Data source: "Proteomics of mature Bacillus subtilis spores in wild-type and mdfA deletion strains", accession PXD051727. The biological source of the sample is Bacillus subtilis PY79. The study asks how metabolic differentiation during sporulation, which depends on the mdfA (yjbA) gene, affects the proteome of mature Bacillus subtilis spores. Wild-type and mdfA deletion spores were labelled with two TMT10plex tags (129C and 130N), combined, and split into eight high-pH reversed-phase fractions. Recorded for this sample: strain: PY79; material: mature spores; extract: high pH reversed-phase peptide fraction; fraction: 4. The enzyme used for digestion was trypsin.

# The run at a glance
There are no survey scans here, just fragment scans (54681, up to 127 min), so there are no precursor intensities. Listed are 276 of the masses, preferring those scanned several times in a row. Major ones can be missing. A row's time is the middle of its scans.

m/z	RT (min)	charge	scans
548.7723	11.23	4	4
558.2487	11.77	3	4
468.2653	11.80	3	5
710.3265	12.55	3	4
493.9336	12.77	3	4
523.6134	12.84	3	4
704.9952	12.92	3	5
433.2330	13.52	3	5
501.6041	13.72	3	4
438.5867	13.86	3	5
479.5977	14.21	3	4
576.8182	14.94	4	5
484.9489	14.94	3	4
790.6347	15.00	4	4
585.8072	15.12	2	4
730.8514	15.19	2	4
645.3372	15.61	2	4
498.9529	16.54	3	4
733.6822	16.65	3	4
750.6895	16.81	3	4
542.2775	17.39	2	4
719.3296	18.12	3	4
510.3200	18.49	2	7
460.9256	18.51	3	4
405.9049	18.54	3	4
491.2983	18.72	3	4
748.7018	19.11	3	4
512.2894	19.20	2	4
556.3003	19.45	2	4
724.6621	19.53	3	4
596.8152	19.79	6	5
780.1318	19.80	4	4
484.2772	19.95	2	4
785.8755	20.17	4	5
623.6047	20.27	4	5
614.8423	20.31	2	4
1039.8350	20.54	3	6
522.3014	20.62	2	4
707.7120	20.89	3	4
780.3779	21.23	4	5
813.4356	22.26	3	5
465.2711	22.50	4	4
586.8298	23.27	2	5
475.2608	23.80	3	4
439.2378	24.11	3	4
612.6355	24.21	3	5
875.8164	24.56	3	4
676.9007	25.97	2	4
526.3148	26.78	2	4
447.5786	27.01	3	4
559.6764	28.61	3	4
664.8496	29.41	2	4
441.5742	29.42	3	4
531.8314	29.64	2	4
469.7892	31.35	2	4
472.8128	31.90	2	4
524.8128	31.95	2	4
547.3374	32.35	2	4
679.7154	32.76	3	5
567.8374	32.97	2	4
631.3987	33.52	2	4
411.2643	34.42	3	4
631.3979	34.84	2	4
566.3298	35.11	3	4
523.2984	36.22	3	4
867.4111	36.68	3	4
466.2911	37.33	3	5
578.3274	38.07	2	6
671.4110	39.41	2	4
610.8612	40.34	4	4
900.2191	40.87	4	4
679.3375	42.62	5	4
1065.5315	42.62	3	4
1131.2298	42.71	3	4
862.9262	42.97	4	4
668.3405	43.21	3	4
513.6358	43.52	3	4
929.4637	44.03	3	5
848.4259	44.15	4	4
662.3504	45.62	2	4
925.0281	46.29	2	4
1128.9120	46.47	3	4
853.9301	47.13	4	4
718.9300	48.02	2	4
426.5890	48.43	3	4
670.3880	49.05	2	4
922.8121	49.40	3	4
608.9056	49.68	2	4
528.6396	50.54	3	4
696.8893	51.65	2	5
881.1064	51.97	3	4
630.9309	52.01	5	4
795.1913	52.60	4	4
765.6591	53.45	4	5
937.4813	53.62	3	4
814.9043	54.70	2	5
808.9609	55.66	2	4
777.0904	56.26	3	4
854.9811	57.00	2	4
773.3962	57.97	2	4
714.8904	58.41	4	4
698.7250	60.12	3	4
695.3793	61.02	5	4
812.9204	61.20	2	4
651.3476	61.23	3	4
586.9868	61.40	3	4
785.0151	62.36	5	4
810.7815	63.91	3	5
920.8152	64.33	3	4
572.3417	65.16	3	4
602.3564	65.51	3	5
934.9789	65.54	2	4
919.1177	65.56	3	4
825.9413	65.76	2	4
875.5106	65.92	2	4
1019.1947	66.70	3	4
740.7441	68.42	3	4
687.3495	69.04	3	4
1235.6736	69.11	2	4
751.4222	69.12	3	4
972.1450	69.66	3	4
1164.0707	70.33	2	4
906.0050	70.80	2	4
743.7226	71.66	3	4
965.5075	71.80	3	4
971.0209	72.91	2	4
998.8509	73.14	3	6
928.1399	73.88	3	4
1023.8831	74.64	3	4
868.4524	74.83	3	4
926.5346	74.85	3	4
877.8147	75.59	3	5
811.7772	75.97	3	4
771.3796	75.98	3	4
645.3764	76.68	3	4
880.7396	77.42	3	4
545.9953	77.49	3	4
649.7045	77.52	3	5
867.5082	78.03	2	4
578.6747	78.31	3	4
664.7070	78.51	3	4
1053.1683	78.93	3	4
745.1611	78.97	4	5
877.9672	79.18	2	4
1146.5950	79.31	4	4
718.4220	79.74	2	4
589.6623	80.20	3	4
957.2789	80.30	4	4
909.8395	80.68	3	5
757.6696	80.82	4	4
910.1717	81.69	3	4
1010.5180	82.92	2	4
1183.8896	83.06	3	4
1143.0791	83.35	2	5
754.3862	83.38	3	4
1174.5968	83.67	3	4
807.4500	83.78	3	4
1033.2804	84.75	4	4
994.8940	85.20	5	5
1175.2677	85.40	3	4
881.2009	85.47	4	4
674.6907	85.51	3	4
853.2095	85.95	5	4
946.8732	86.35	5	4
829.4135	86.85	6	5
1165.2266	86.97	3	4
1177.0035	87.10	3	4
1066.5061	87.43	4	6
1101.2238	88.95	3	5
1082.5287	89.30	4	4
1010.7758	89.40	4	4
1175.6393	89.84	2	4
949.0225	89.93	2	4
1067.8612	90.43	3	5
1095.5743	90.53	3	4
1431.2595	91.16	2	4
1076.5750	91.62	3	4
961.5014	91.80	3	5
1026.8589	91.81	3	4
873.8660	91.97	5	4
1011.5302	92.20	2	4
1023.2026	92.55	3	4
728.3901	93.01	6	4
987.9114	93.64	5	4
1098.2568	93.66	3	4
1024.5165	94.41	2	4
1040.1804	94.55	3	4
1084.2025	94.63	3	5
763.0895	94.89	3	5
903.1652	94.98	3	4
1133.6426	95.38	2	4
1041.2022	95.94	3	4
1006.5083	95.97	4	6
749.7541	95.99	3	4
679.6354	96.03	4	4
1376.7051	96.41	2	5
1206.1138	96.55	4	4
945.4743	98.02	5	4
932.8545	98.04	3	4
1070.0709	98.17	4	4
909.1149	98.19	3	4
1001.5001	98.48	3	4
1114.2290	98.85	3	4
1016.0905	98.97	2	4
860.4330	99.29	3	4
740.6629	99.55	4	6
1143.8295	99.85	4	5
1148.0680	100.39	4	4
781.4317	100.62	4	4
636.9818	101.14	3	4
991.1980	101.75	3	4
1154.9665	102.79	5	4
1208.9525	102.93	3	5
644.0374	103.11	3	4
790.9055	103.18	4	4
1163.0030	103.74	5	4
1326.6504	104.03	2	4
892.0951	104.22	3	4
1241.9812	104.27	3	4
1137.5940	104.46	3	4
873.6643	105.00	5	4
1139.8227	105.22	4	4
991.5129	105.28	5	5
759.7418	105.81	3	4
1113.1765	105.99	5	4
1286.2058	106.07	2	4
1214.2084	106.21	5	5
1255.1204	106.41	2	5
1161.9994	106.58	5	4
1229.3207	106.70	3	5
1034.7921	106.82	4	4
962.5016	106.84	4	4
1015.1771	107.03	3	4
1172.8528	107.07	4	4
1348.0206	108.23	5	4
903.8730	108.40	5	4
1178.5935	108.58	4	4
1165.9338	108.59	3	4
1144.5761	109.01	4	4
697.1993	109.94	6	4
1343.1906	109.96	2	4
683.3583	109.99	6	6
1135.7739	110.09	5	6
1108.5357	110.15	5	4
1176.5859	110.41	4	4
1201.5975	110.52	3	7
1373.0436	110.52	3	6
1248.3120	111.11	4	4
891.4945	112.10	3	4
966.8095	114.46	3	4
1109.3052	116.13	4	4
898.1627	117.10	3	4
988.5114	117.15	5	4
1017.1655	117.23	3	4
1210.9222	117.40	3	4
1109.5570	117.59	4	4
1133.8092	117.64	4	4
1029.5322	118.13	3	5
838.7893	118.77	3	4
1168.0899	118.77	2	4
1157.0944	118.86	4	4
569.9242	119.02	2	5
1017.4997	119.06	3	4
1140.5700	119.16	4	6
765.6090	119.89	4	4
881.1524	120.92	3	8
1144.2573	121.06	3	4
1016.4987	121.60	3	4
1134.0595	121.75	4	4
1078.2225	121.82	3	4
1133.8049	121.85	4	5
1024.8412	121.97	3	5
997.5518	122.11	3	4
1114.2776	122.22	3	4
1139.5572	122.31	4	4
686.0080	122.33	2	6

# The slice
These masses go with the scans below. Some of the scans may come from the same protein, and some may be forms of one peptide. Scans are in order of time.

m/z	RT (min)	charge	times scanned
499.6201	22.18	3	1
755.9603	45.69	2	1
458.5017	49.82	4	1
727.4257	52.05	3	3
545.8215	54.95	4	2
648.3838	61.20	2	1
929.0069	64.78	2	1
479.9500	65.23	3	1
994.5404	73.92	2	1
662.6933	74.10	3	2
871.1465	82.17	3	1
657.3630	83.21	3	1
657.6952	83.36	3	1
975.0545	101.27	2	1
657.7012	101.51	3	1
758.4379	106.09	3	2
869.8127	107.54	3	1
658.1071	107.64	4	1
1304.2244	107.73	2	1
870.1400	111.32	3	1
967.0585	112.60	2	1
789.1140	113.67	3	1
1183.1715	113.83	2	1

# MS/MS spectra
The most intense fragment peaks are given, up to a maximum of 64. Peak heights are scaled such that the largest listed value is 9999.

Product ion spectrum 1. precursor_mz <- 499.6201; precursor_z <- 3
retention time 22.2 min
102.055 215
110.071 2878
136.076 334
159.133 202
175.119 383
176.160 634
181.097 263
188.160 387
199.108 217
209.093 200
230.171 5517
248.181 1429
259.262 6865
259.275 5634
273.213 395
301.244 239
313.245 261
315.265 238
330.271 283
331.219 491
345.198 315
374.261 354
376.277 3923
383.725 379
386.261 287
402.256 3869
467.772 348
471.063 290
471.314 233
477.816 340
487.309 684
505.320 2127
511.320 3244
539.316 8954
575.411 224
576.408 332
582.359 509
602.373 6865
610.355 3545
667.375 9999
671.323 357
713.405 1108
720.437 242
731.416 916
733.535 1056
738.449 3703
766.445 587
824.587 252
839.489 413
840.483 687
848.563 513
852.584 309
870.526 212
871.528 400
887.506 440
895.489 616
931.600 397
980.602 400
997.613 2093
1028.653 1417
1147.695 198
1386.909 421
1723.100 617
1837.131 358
Possible peptides:
#1 [TMT6plex]-TAHAGVEPEK[TMT6plex] - almost certain, 99%
From: Uncharacterized protein YqjE (yqjE, P54542)
Marked peaks: imm E 102.055, imm H 110.071, whole tag 230.171, b1 331.219, a2 374.261, y1 376.277, b6 2+ 383.725, b2 402.256, y2-H2O 487.309, y2 505.320, a3 511.320, b3 539.316, a4 582.359, y3 602.373, b4 610.355, b5 667.375, y4-H2O 713.405, y4 731.416, a6 738.449, b6 766.445, y6 887.506, b7 895.489

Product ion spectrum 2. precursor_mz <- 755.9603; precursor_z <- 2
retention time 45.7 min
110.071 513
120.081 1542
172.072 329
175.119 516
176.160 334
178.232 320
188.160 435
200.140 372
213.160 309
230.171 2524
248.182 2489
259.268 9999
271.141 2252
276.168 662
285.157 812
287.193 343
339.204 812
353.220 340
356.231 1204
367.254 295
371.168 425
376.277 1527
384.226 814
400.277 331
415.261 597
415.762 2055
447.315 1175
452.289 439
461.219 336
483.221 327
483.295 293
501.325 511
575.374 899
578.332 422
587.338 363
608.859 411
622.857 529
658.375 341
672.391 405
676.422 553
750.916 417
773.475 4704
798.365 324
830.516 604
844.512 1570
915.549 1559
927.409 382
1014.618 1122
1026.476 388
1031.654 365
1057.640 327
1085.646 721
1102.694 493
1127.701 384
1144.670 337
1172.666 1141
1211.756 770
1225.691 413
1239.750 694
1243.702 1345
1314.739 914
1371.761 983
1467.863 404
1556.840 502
Possible peptides:
#1 VGNIIVAAPTQAK[TMT6plex] - almost certain, 99%
From: Uncharacterized protein YqjE (yqjE, P54542)
Marked peaks: whole tag 230.171, b3 271.141, internal GNI 285.157, internal VAAP 339.204, a4 356.231, y1 376.277, b4 384.226, y2 447.315, y3 575.374, y4 676.422, y5 773.475, y6 844.512, y7 915.549, y8 1014.618, y9 1127.701

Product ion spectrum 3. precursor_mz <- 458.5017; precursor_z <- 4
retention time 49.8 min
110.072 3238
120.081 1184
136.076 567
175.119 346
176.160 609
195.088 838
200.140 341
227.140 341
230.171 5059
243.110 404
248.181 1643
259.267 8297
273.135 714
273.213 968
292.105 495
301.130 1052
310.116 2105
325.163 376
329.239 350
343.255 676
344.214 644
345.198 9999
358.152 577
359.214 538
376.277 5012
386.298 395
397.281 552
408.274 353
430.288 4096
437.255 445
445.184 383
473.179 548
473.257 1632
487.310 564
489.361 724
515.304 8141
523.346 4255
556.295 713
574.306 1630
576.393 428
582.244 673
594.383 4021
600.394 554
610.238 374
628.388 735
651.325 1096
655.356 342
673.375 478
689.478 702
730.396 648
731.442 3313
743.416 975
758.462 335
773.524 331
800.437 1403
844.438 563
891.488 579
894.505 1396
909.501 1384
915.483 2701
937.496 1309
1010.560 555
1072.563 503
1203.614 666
Possible peptides:
#1 [TMT6plex]-DLGLDGHYHAFK[TMT6plex] - almost certain, 99%
From: Shikimate dehydrogenase (NADP(+)) (aroE, P54374)
Marked peaks: imm H 110.072, imm F 120.081, imm Y 136.076, internal GH 195.088, whole tag 230.171, internal HY-CO 273.135, internal HY 301.130, internal DGH 310.116, b1 345.198, internal GHY 358.152, y1 376.277, a2 430.288, internal DGHY 473.179, a3 487.310, b3 515.304, y2 523.346, y3 594.383, a4 600.394, b4 628.388, y4 731.442, b5 743.416, b6 800.437, y5 894.505, a7 909.501, b7 937.496, y8 1203.614

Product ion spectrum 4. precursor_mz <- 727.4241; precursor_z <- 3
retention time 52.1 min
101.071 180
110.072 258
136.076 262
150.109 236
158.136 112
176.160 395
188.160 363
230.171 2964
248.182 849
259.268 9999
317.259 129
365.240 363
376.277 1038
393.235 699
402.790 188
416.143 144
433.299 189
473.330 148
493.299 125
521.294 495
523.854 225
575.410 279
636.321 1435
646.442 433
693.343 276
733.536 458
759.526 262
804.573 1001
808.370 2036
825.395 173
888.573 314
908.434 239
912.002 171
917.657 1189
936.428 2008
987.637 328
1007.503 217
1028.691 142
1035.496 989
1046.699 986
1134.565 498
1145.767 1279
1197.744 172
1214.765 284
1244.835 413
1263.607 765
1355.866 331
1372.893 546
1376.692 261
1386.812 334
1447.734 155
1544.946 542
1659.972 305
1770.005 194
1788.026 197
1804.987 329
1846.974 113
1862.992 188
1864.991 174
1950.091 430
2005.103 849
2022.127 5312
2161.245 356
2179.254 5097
Possible peptides:
#1 [TMT6plex]-YQDGDQVVEIAK[TMT6plex]K[TMT6plex] - almost certain, 99%
From: Uncharacterized protein YqjE (yqjE, P54542)
Marked peaks: imm Q 101.071, imm Y 136.076, whole tag 230.171, a1 365.240, y1 376.277, b1 393.235, y3 2+ 402.790, internal QDGD 416.143, a2 493.299, b2 521.294, y5 2+ 523.854, b3 636.321, b4 693.343, y2 733.536, y3 804.573, b5 808.370, a6 908.434, y4 917.657, b6 936.428, a7 1007.503, y5-H2O 1028.691, b7 1035.496, y5 1046.699, b8 1134.565, y6 1145.767, y7 1244.835, b9 1263.607, y8-NH3 1355.866, y8 1372.893, b10 1376.692, b11 1447.734, y10 1544.946, y11 1659.972, y12-H2O 1770.005, y12 1788.026, b12 1804.987

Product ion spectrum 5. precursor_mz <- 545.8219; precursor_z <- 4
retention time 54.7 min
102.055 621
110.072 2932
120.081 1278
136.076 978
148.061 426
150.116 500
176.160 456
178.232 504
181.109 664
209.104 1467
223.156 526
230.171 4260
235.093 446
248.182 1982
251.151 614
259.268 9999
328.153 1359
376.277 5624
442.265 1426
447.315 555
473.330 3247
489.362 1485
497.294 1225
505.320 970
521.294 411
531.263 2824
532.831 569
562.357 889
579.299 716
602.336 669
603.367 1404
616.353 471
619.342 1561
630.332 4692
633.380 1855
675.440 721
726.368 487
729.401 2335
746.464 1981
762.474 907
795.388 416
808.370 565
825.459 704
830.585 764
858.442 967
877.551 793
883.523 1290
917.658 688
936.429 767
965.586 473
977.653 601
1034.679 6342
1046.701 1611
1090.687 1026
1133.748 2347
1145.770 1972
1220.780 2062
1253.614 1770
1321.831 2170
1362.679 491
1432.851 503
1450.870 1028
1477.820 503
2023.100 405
Same neutral mass as scan 4, in a different charge state, but 3 min later. Shared peaks include scan 4's b2, b5, b6, y1, y4, y5 and y6.
Possible peptides:
#1 [TMT6plex]-YQDGDQVVEIAK[TMT6plex]K[TMT6plex] - highly likely, 90%
From: Uncharacterized protein YqjE (yqjE, P54542)
Marked peaks: imm E 102.055, imm Y 136.076, whole tag 230.171, y1 376.277, b2 521.294, b5 808.370, y4 917.658, b6 936.429, y5 1046.701, y6 1145.770

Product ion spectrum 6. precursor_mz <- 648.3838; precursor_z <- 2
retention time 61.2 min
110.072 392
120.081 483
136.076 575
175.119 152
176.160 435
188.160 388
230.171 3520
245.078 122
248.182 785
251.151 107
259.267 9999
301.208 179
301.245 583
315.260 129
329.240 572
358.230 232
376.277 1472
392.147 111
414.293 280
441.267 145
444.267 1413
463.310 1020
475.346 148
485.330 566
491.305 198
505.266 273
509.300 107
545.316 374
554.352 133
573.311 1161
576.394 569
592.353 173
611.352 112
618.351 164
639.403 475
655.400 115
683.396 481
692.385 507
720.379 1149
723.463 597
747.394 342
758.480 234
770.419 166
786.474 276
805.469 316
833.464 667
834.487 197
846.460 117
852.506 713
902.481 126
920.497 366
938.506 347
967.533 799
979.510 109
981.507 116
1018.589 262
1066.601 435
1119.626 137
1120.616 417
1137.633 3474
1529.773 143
Possible peptides:
#1 [TMT6plex]-VDEFLSK[TMT6plex] - almost certain, 99%
From: Uncharacterized protein YdeI (ydeI, P96666)
Marked peaks: imm F 120.081, whole tag 230.171, a1 301.245, b1 329.240, y1 376.277, internal DEF 392.147, b2 444.267, y2 463.310, a3 545.316, b3 573.311, y3 576.394, a4 692.385, b4 720.379, y4 723.463, a5 805.469, b5 833.464, y5 852.506, b6-H2O 902.481, b6 920.497, y6 967.533

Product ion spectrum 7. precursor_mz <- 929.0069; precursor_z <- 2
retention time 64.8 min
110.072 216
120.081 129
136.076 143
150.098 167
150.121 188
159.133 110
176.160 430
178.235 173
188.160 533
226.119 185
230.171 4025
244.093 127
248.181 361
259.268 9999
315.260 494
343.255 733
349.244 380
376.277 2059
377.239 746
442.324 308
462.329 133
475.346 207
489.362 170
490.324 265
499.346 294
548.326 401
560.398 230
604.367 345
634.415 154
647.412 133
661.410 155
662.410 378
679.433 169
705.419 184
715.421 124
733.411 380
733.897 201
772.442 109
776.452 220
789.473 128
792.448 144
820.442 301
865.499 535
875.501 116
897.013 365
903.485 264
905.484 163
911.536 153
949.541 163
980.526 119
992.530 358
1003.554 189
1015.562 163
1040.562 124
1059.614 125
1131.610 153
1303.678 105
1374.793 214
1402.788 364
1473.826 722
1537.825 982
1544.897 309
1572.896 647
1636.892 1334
Possible peptides:
#1 [TMT6plex]-LVGYNTDGEGFVK[TMT6plex] - highly likely, 90%
From: Shikimate dehydrogenase (NADP(+)) (aroE, P54374)
Marked peaks: imm F 120.081, imm Y 136.076, whole tag 230.171, a1 315.260, b1 343.255, y1 376.277, b2 442.324, y2 475.346, b3 499.346, a4 634.415, b4 662.410, y4 679.433, b5 776.452, y6 865.499, y7 980.526, b7 992.530
Probably co-isolated: [TMT6plex]-FLNESM[Oxidation]VQLGDK[TMT6plex], charge 2, m/z 928.01; its peaks: b2 490.324, y3 548.326, b3 604.367, y4 661.410, b4 733.411, y5 789.473, b5 820.442

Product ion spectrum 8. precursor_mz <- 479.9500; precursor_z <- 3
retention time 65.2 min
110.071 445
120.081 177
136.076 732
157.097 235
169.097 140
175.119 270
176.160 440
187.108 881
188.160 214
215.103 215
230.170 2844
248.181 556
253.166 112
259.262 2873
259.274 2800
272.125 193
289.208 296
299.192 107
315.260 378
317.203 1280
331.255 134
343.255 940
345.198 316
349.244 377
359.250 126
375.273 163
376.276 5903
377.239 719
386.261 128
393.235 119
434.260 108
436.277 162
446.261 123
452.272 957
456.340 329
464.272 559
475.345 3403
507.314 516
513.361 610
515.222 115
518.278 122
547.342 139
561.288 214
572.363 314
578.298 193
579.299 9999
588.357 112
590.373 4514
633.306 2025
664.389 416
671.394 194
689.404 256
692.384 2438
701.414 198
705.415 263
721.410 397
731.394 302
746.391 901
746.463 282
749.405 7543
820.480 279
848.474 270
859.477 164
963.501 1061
Possible peptides:
#1 [TMT6plex]-FSDLGVDVK[TMT6plex] - almost certain, 99%
From: Uncharacterized protein YqjE (yqjE, P54542)
Marked peaks: imm F 120.081, internal GV 157.097, internal VD-CO 187.108, internal VD 215.103, whole tag 230.170, internal GVD 272.125, a1 349.244, y1-NH3 359.250, y1 376.276, b1 377.239, a2 436.277, b2-H2O 446.261, b2 464.272, y2 475.345, b3-H2O 561.288, y3-H2O 572.363, b3 579.299, y3 590.373, a4 664.389, b4 692.384, a5 721.410, b5-H2O 731.394, y5 746.463, b5 749.405, a6 820.480, b6 848.474, b7 963.501

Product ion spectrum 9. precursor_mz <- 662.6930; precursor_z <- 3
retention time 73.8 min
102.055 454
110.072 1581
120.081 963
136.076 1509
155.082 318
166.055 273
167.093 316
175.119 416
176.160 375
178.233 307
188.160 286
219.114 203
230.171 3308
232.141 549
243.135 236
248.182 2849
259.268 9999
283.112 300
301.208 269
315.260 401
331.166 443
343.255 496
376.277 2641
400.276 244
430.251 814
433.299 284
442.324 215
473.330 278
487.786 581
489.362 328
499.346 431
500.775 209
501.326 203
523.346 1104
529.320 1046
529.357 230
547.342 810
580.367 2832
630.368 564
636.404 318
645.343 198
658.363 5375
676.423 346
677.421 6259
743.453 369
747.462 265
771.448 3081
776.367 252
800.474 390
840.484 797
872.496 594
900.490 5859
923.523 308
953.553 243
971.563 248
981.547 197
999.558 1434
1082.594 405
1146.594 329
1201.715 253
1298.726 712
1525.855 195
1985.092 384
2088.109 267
Possible peptides:
#1 [TMT6plex]-AEVEIEVM[Oxidation]YPGFK[TMT6plex] - almost certain, 99%
From: Uncharacterized protein YqjE (yqjE, P54542)
Marked peaks: imm E 102.055, imm F 120.081, imm Y 136.076, internal PG 155.082, whole tag 230.171, internal EI 243.135, b1 301.208, y1 376.277, b2 430.251, a3 501.326, y2 523.346, b3 529.320, y3 580.367, a4 630.368, b4 658.363, y4 677.421, a5 743.453, b5 771.448, y5 840.484, a6 872.496, b6 900.490, y6-CH4SO 923.523, a7 971.563, b7-H2O 981.547, b7 999.558, b8-CH4SO 1082.594, b8 1146.594

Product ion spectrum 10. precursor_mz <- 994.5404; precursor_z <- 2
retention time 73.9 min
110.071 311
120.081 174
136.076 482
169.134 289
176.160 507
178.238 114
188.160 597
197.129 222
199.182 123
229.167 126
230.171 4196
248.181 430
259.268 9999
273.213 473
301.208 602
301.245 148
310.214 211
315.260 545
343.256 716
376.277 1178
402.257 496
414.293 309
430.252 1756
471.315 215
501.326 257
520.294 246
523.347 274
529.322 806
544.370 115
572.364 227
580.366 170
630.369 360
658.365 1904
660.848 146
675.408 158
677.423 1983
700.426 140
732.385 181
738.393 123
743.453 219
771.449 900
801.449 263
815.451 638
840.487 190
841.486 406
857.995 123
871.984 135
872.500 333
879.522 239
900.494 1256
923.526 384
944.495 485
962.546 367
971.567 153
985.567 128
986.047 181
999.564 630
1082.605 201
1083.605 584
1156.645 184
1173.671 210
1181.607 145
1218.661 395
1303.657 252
Possible peptides:
#1 [TMT6plex]-AEVEIEVM[Oxidation]YPGFK[TMT6plex] with an M+2 precursor - almost certain, 99%
From: Uncharacterized protein YqjE (yqjE, P54542)
Marked peaks: imm F 120.081, imm Y 136.076, whole tag 230.171, a1 273.213, b1 301.208, y1 376.277, a2 402.257, b2 430.252, a3 501.326, y2 523.347, b3 529.322, y3 580.366, a4 630.369, b4 658.365, y4 677.423, a5 743.453, b5 771.449, y5 840.487, y5 13C 841.486, a6 872.500, b6 900.494, y6-CH4SO 923.526, a7 971.567, b7 999.564, b8-CH4SO 1082.605, b8-CH4SO 13C 1083.605

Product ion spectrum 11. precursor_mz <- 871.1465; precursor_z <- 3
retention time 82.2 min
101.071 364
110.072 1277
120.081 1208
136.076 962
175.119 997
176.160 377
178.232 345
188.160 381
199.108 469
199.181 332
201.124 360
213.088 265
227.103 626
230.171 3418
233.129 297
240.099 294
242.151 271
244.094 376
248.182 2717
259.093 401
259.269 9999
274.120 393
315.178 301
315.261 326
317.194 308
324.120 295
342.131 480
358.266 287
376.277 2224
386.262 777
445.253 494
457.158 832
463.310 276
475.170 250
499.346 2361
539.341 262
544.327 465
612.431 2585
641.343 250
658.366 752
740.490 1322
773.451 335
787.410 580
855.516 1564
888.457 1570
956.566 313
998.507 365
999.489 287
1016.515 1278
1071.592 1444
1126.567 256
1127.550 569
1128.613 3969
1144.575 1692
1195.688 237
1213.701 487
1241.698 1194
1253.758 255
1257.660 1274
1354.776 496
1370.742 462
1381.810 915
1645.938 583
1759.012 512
Possible peptides:
#1 [TMT6plex]-GVLLQDTDGILIQQTENVQAAR - almost certain, 99%
From: Uncharacterized protein YdeI (ydeI, P96666)
Marked peaks: imm Q 101.071, y1 175.119, whole tag 230.171, internal LQ 242.151, internal QD 244.094, y3 317.194, a2 358.266, b2 386.262, y4 445.253, b3 499.346, y5 544.327, b4 612.431, y6-NH3 641.343, y6 658.366, b5 740.490, y7 787.410, b6 855.516, y8 888.457, b7 956.566, y9-H2O 998.507, y9-NH3 999.489, y9 1016.515, b8 1071.592, y10-H2O 1126.567, y10-NH3 1127.550, b9 1128.613, y10 1144.575, a10 1213.701, b10 1241.698, y11 1257.660, b11 1354.776, y12 1370.742

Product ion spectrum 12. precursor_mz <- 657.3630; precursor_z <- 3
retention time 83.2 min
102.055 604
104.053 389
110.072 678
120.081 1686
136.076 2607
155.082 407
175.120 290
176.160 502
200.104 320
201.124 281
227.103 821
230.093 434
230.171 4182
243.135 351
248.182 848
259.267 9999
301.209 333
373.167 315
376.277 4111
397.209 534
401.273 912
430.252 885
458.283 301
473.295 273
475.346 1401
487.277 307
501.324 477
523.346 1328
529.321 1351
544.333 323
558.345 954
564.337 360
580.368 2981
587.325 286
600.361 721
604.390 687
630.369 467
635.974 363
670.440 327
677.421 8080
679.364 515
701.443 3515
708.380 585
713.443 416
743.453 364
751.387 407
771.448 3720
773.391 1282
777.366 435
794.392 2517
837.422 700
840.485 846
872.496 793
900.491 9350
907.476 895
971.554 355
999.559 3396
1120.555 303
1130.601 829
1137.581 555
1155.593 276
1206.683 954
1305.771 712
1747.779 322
Against scan 9, the neutral mass is about 15.99 Da lighter. Shared peaks include scan 9's b5, b6, b7, y1, y2, y3, y4 and y5. Moved by the same mass: that scan's b8 to 1130.601.
Possible peptides:
#1 [TMT6plex]-AEVEIEVMYPGFK[TMT6plex] - almost certain, 99%
From: Uncharacterized protein YqjE (yqjE, P54542)
Marked peaks: imm E 102.055, imm M 104.053, imm F 120.081, imm Y 136.076, internal PG 155.082, whole tag 230.171, internal EI 243.135, b1 301.209, y1 376.277, b2 430.252, a3 501.324, y2 523.346, b3 529.321, y3 580.368, y4 677.421, a5 743.453, b5 771.448, y5 840.485, a6 872.496, b6 900.491, b7 999.559, b8 1130.601

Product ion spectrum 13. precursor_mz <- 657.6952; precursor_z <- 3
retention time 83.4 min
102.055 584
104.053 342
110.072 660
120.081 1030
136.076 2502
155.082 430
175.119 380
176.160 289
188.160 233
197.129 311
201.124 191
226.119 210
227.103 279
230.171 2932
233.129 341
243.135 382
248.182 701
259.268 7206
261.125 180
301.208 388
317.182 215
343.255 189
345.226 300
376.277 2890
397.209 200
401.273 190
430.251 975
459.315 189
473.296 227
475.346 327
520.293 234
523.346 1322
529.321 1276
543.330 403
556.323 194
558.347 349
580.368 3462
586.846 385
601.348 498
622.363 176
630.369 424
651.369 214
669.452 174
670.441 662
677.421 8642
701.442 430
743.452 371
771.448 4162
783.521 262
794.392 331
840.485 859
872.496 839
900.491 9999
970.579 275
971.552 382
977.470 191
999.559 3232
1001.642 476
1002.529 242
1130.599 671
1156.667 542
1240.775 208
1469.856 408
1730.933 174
Possible peptides:
#1 [TMT6plex]-AEVEIEVMYPGFK[TMT6plex] with an M+1 precursor - almost certain, 99%
From: Uncharacterized protein YqjE (yqjE, P54542)
Marked peaks: imm E 102.055, imm M 104.053, imm F 120.081, imm Y 136.076, internal PG 155.082, whole tag 230.171, internal YP-CO 233.129, internal EI 243.135, internal YP 261.125, b1 301.208, y1 376.277, b2 430.251, y2 523.346, b3 529.321, y3 580.368, y4 677.421, a5 743.452, b5 771.448, y5 840.485, a6 872.496, b6 900.491, b7 999.559, b8 1130.599

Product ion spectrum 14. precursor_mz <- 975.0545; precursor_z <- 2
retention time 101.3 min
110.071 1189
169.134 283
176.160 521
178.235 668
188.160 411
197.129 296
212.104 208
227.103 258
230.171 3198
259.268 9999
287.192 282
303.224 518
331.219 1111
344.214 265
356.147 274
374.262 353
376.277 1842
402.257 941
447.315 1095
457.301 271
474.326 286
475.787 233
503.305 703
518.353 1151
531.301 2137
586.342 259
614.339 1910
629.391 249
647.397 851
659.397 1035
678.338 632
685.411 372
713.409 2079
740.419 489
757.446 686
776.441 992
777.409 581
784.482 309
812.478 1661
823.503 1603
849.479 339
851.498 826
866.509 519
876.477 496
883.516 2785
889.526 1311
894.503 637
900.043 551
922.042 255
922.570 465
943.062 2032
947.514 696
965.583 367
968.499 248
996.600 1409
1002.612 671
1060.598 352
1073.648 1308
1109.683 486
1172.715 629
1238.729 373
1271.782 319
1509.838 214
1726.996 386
Possible peptides:
#1 [TMT6plex]-TAEM[Oxidation]VVAIIEEAAK[TMT6plex] - almost certain, 99%
From: Uncharacterized protein YqjE (yqjE, P54542)
Marked peaks: whole tag 230.171, a1 303.224, b1 331.219, a2 374.262, y1 376.277, b2 402.257, y2 447.315, a3 503.305, y3 518.353, b3 531.301, b4-CH4SO 614.339, y4-H2O 629.391, y4 647.397, b4 678.338, b5-CH4SO 713.409, y5 776.441, b5 777.409, b6-CH4SO 812.478, b6 876.477, b7-CH4SO 883.516, y6 889.526, parent-CH4SO 2+ 943.062, b7 947.514, b8-CH4SO 996.600, y7 1002.612, b8 1060.598, y8 1073.648, b9-CH4SO 1109.683, y9 1172.715, b10-CH4SO 1238.729, y10 1271.782, b13-CH4SO 1509.838

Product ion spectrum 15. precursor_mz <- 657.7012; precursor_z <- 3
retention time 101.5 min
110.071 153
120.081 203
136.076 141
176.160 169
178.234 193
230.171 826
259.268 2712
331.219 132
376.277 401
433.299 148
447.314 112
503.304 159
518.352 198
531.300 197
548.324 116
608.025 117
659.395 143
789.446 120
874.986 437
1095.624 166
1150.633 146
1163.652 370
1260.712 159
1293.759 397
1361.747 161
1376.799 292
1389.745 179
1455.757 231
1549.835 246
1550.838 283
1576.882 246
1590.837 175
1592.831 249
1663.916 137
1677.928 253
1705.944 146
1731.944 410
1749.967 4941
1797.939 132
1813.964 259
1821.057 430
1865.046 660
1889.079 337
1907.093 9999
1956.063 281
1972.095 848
Possible peptides:
#1 [TMT6plex]-TAEM[Oxidation]VVAIIEEAAK[TMT6plex] with a sodium ion in place of a proton (+21.982 Da) (unlocalised) - about even, 40%
From: Uncharacterized protein YqjE (yqjE, P54542), if the peptide is right
Marked peaks: whole tag 230.171, b1 331.219, y1 376.277, y2 447.314, a3 503.304, y3 518.352, b3 531.300, y8 1095.624, b10-CH4SO 1260.712, y10 1293.759, y11-CH4SO 1376.799, b11-CH4SO 1389.745, y13-CH4SO 1576.882

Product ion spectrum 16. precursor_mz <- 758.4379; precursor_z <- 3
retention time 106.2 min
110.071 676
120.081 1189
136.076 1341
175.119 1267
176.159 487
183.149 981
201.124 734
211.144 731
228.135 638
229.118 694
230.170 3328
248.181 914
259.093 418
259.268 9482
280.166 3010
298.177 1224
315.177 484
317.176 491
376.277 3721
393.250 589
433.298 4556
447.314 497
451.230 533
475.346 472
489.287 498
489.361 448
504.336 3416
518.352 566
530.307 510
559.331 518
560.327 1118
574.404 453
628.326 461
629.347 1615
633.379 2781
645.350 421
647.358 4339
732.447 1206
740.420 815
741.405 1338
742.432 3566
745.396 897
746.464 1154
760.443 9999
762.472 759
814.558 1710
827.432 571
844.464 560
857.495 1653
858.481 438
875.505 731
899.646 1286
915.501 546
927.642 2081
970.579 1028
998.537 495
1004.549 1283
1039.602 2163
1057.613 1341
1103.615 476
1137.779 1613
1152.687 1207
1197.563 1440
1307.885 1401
Possible peptides:
#1 [TMT6plex]-TSAASIPISLVEELEAGK[TMT6plex] - almost certain, 99%
From: Beta-ketoacyl-[acyl-carrier-protein] synthase III 1 (fabHA, O34746)
Marked peaks: internal IP-CO 183.149, internal SI 201.124, internal IP 211.144, internal VE 229.118, whole tag 230.170, internal EE 259.093, internal SIP-H2O 280.166, internal SIP 298.177, y1 376.277, y2 433.298, b3 489.287, y3 504.336, b4 560.327, b5-H2O 629.347, y4 633.379, b5 647.358, a6 732.447, b6-H2O 742.432, y5 746.464, b6 760.443, b7 857.495, y6-NH3 858.481, y6 875.505, b8 970.579, y7 1004.549, b9-H2O 1039.602, b9 1057.613, y8 1103.615, b10-H2O 1152.687

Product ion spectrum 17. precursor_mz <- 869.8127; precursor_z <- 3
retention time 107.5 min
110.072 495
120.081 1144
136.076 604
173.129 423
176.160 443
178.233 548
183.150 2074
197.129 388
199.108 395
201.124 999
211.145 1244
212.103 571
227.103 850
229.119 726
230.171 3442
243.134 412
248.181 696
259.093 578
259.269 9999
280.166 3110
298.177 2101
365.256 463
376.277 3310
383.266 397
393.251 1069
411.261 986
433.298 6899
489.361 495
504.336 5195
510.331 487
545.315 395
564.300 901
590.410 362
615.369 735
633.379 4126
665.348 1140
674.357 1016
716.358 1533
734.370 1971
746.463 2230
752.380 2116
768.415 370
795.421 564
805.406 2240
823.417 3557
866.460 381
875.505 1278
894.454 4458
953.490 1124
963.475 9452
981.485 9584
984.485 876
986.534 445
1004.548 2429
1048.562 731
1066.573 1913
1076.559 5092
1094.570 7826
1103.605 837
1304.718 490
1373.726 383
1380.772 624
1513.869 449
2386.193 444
Relative to scan 16, this peptide measures about 334.12 Da heavier. The peaks in common include scan 16's y1, y2, y3, y4, y5, y6 and y7. Moved by the same mass: scan 16's b3 to 823.417 (b6 here), b4 to 894.454 (b7 here), b5 to 981.485 (b8 here), b6 to 1094.570 (b9 here), b8 to 1304.718 (b11 here).
Possible peptides:
#1 [TMT6plex]-YGNTSAASIPISLVEELEAGK[TMT6plex] - almost certain, 99%
From: Beta-ketoacyl-[acyl-carrier-protein] synthase III 1 (fabHA, O34746)
Marked peaks: imm Y 136.076, internal SI-CO 173.129, internal IP-CO 183.150, internal SI 201.124, internal IP 211.145, internal VE 229.119, whole tag 230.171, internal EL 243.134, internal EE 259.093, internal SIP-H2O 280.166, internal SIP 298.177, y1 376.277, internal SIPI 411.261, y2 433.298, y3 504.336, internal PISLV 510.331, b3 564.300, y4-H2O 615.369, y4 633.379, b4 665.348, b5-H2O 734.370, y5 746.463, b5 752.380, a6 795.421, b6-H2O 805.406, b6 823.417, a7 866.460, y6 875.505, b7 894.454, a8 953.490, b8-H2O 963.475, b8 981.485, y7-H2O 986.534, y7 1004.548, a9 1066.573, b9-H2O 1076.559, b9 1094.570, b11 1304.718, b12-H2O 1373.726, y12 1513.869

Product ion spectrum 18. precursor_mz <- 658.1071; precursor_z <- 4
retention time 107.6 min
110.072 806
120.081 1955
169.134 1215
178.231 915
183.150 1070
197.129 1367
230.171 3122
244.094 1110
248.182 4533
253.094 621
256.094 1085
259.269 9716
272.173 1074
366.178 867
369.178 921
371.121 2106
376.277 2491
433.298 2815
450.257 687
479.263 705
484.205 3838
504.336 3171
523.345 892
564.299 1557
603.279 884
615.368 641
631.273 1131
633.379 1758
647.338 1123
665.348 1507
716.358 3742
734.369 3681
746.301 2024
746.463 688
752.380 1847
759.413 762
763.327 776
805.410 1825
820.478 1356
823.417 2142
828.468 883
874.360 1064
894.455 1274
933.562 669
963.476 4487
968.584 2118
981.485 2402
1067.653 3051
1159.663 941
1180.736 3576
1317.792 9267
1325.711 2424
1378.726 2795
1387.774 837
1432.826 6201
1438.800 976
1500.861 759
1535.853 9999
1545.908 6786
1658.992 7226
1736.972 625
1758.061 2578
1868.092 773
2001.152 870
Against scan 17, this peptide measures about 21.98 Da heavier. Shared peaks include scan 17's b6, b7, b8, y1, y2, y3, y4 and y5. Shifted by that mass: scan 17's y12 to 1535.853.
Possible peptides:
#1 [TMT6plex]-YGNTSAASIPISLVEELEAGK[TMT6plex] plus a sodium ion in place of a proton (+21.982 Da), site not determined - highly likely, 90%
From: Beta-ketoacyl-[acyl-carrier-protein] synthase III 1 (fabHA, O34746)
Marked peaks: whole tag 230.171, y1 376.277, y2 433.298, b2 450.257, y3 504.336, b3 564.299, y4-H2O 615.368, y4 633.379, b4-H2O 647.338, b4 665.348, b5-H2O 734.369, y5 746.463, b5 752.380, b6-H2O 805.410, b6 823.417, b7 894.455, b8-H2O 963.476, b8 981.485, y10 1325.711, y11 1438.800, y12 1535.853

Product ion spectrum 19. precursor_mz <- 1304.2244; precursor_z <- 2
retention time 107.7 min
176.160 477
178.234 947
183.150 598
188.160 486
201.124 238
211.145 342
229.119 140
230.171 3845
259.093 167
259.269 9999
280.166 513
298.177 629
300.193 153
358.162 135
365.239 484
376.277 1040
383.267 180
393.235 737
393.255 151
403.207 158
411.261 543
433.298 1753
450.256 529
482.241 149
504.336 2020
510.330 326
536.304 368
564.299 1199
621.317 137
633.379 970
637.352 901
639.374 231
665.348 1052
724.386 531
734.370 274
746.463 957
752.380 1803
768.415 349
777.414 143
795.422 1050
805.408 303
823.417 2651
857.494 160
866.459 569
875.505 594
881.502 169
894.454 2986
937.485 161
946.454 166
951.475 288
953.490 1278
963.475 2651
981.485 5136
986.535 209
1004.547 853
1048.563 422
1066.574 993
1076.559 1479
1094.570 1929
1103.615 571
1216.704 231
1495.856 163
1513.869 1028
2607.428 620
Same neutral mass as scan 17, in a different charge state and at about the same time. Shared peaks include that scan's y1, y2, y3, y4, y5, y6, y7 and y12.
Possible peptides:
#1 [TMT6plex]-YGNTSAASIPISLVEELEAGK[TMT6plex] - almost certain, 99%
From: Beta-ketoacyl-[acyl-carrier-protein] synthase III 1 (fabHA, O34746)
Marked peaks: internal IP-CO 183.150, internal SI 201.124, internal IP 211.145, internal VE 229.119, whole tag 230.171, internal EE 259.093, internal SIP-H2O 280.166, internal SIP 298.177, internal SLV 300.193, internal VEE 358.162, a1 365.239, y1 376.277, b1 393.235, internal SIPI 411.261, y2 433.298, b2 450.256, y3 504.336, internal PISLV 510.330, a3 536.304, b3 564.299, y4 633.379, a4 637.352, internal PISLVE 639.374, b4 665.348, a5 724.386, b5-H2O 734.370, y5 746.463, b5 752.380, a6 795.422, b6-H2O 805.408, b6 823.417, y14 2+ 857.494, a7 866.459, y6 875.505, b7 894.454, a8 953.490, b8-H2O 963.475, b8 981.485, y7-H2O 986.535, y7 1004.547, a9 1066.574, b9-H2O 1076.559, b9 1094.570, y8 1103.615, y9 1216.704, y12-H2O 1495.856, y12 1513.869, parent 2607.428

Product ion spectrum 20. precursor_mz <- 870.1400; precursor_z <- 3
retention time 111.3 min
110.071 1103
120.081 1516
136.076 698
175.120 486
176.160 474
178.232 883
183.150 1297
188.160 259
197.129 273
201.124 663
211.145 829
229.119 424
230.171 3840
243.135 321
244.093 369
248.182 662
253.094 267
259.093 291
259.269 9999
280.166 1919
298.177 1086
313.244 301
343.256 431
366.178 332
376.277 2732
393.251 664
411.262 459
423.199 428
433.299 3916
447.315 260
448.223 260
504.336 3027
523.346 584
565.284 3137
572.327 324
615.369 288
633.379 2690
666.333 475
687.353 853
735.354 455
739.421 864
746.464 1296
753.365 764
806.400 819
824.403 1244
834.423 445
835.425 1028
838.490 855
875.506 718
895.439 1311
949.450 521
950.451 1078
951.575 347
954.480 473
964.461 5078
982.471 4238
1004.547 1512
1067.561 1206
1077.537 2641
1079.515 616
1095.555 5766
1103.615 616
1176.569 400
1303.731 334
Relative to scan 19, this peptide measures about 0.96 Da heavier. Shared peaks include that scan's y1, y2, y3, y4, y5, y6, y7 and y8. Moved by the same mass: that scan's b8 to 982.471, b9 to 1095.555.
Possible peptides:
#1 [TMT6plex]-YGN[Deamidated]TSAASIPISLVEELEAGK[TMT6plex] - highly likely, 95%
From: Beta-ketoacyl-[acyl-carrier-protein] synthase III 1 (fabHA, O34746)
Marked peaks: imm Y 136.076, internal IP-CO 183.150, internal SI 201.124, internal IP 211.145, internal VE 229.119, whole tag 230.171, internal EL 243.135, internal EE 259.093, internal SIP-H2O 280.166, internal SIP 298.177, y1 376.277, internal SIPI 411.262, y2 433.299, y3 504.336, b3 565.284, y4-H2O 615.369, y4 633.379, b4 666.333, b5-H2O 735.354, y5 746.464, b5 753.365, b6 824.403, y6 875.506, b7 895.439, a8 954.480, b8-H2O 964.461, b8 982.471, y7 1004.547, a9 1067.561, b9-H2O 1077.537, b9 1095.555, y8 1103.615, y10 1303.731

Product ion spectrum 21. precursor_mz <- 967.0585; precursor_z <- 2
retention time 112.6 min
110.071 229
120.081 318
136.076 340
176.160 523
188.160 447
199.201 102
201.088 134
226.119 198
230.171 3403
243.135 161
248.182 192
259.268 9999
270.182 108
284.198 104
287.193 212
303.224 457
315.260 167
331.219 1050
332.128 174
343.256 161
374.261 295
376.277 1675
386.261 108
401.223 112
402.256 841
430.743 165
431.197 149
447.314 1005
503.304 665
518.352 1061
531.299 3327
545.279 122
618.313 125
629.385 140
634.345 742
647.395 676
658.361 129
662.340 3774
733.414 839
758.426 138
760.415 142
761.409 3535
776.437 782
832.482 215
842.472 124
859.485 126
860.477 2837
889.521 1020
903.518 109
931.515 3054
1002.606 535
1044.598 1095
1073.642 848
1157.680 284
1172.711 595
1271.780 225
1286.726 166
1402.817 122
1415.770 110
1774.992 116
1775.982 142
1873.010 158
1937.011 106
Against scan 14, the neutral mass is about 15.99 Da lighter. Recurring here: scan 14's y3, y4, y5, y6, y7, y8, y9 and y10. Moved by the same mass: scan 14's b4 to 662.340, b5 to 761.409, b6 to 860.477, b7 to 931.515, b8 to 1044.598.
Possible peptides:
#1 [TMT6plex]-TAEMVVAIIEEAAK[TMT6plex] - almost certain, 99%
From: Uncharacterized protein YqjE (yqjE, P54542)
Marked peaks: internal AE 201.088, whole tag 230.171, internal IE 243.135, internal VVA 270.182, internal VAI 284.198, a1 303.224, b1 331.219, internal AEM 332.128, a2 374.261, y1 376.277, internal MVVA 401.223, b2 402.256, internal AEMV 431.197, y2 447.314, a3 503.304, y3 518.352, b3 531.299, y4-H2O 629.385, a4 634.345, y4 647.395, b4 662.340, a5 733.414, y5-H2O 758.426, b5 761.409, y5 776.437, a6 832.482, b6-H2O 842.472, b6 860.477, y6 889.521, a7 903.518, b7 931.515, y7 1002.606, b8 1044.598, y8 1073.642, b9 1157.680, y9 1172.711, y10 1271.780, b10 1286.726, y11 1402.817, b11 1415.770

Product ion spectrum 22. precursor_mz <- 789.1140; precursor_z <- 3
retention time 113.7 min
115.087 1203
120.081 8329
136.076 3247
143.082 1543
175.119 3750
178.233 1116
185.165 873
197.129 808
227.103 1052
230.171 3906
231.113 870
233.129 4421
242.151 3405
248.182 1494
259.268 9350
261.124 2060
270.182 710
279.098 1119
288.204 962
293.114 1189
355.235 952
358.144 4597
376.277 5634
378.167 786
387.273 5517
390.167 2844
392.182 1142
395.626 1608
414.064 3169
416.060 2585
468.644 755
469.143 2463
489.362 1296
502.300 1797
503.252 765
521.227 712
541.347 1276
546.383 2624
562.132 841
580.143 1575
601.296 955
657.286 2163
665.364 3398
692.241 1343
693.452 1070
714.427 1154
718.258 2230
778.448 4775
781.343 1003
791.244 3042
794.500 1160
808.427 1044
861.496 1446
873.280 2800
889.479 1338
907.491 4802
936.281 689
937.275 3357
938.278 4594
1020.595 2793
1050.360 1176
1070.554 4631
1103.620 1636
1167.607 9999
Possible peptides:
#1 [TMT6plex]-LLEEFLELVQIDSETK[TMT6plex] with an M+1 precursor - less likely, 30%
From: Uncharacterized protein YqjE (yqjE, P54542), if the peptide is right
Marked peaks: imm F 120.081, whole tag 230.171, y1 376.277, b4 714.427, y5 808.427, b5 861.496, b7 1103.620

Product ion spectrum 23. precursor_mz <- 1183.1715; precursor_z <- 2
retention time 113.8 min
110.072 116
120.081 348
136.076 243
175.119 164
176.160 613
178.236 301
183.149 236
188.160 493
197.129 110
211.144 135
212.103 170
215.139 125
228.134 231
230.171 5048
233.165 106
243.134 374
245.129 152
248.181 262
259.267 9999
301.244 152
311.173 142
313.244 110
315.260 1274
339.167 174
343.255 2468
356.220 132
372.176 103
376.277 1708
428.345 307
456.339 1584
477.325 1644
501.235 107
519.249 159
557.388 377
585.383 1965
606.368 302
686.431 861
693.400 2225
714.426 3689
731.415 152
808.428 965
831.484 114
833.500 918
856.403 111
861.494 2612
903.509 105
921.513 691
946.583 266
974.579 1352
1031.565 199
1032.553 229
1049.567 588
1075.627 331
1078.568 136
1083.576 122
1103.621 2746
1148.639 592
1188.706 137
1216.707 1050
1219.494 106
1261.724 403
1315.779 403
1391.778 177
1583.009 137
Possible peptides:
#1 [TMT6plex]-LLEEFLELVQIDSETK[TMT6plex] with an M+1 precursor - almost certain, 99%
From: Uncharacterized protein YqjE (yqjE, P54542)
Marked peaks: imm F 120.081, internal LE-CO 215.139, internal VQ 228.134, whole tag 230.171, internal LE 243.134, a1 315.260, b1 343.255, internal LEL 356.220, internal LEE 372.176, y1 376.277, a2 428.345, b2 456.339, y2 477.325, internal LEEF 519.249, a3 557.388, b3 585.383, y3 606.368, a4 686.431, y4 693.400, b4 714.426, y5 808.428, a5 833.500, b5 861.494, y6-H2O 903.509, y6 921.513, a6 946.583, b6 974.579, y7-H2O 1031.565, y7-NH3 1032.553, y7 1049.567, a7 1075.627, b7 1103.621, y8 1148.639, a8 1188.706, b8 1216.707, y9 1261.724, b9 1315.779

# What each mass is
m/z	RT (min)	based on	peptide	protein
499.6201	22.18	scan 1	[TMT6plex]-TAHAGVEPEK[TMT6plex]	yqjE
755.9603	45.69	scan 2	VGNIIVAAPTQAK[TMT6plex]	yqjE
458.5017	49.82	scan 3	[TMT6plex]-DLGLDGHYHAFK[TMT6plex]	aroE
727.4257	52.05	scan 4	[TMT6plex]-YQDGDQVVEIAK[TMT6plex]K[TMT6plex]	yqjE
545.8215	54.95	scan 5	[TMT6plex]-YQDGDQVVEIAK[TMT6plex]K[TMT6plex]	yqjE
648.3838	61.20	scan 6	[TMT6plex]-VDEFLSK[TMT6plex]	ydeI
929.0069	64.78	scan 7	[TMT6plex]-LVGYNTDGEGFVK[TMT6plex]	aroE
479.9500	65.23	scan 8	[TMT6plex]-FSDLGVDVK[TMT6plex]	yqjE
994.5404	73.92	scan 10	[TMT6plex]-AEVEIEVM[Oxidation]YPGFK[TMT6plex] with an M+2 precursor	yqjE
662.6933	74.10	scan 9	[TMT6plex]-AEVEIEVM[Oxidation]YPGFK[TMT6plex]	yqjE
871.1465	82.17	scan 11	[TMT6plex]-GVLLQDTDGILIQQTENVQAAR	ydeI
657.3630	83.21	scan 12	[TMT6plex]-AEVEIEVMYPGFK[TMT6plex]	yqjE
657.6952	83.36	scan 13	[TMT6plex]-AEVEIEVMYPGFK[TMT6plex] with an M+1 precursor	yqjE
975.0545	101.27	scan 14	[TMT6plex]-TAEM[Oxidation]VVAIIEEAAK[TMT6plex]	yqjE
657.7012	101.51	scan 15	[TMT6plex]-TAEM[Oxidation]VVAIIEEAAK[TMT6plex] plus a sodium ion in place of a proton (+21.982 Da), site not determined (only a guess)	yqjE, if the peptide is right
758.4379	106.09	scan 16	[TMT6plex]-TSAASIPISLVEELEAGK[TMT6plex]	fabHA
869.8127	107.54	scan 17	[TMT6plex]-YGNTSAASIPISLVEELEAGK[TMT6plex]	fabHA
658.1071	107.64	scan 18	[TMT6plex]-YGNTSAASIPISLVEELEAGK[TMT6plex] and a sodium ion in place of a proton (+21.982 Da), position not fixed by the fragments	fabHA
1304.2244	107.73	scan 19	[TMT6plex]-YGNTSAASIPISLVEELEAGK[TMT6plex]	fabHA
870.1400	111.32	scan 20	[TMT6plex]-YGN[Deamidated]TSAASIPISLVEELEAGK[TMT6plex]	fabHA
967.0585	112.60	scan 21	[TMT6plex]-TAEMVVAIIEEAAK[TMT6plex]	yqjE
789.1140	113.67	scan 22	[TMT6plex]-LLEEFLELVQIDSETK[TMT6plex] with an M+1 precursor (only a guess)	yqjE, if the peptide is right
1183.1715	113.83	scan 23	[TMT6plex]-LLEEFLELVQIDSETK[TMT6plex] with an M+1 precursor	yqjE

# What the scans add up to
- Scans 1, 2, 4, 5, 8, 9, 10, 12, 13, 14, 21 and 23: 7 peptides of Uncharacterized protein YqjE (yqjE, P54542). These scans cover residues 7-22, 35-43, 168-180, 189-198, 278-303 and 358-371 of its 371 residues. Scans 15 and 22 may belong here too.
- Scans 3 and 7: 2 peptides of Shikimate dehydrogenase (NADP(+)) (aroE, P54374). These scans cover residues 27-38 and 96-108 of its 280 residues.
- Scans 6 and 11: 2 peptides of Uncharacterized protein YdeI (ydeI, P96666). These scans cover residues 10-16 and 71-92 of its 197 residues.
- Scans 16, 17, 18, 19 and 20: 2 peptides of Beta-ketoacyl-[acyl-carrier-protein] synthase III 1 (fabHA, O34746). These scans cover residues 265-285 of its 312 residues.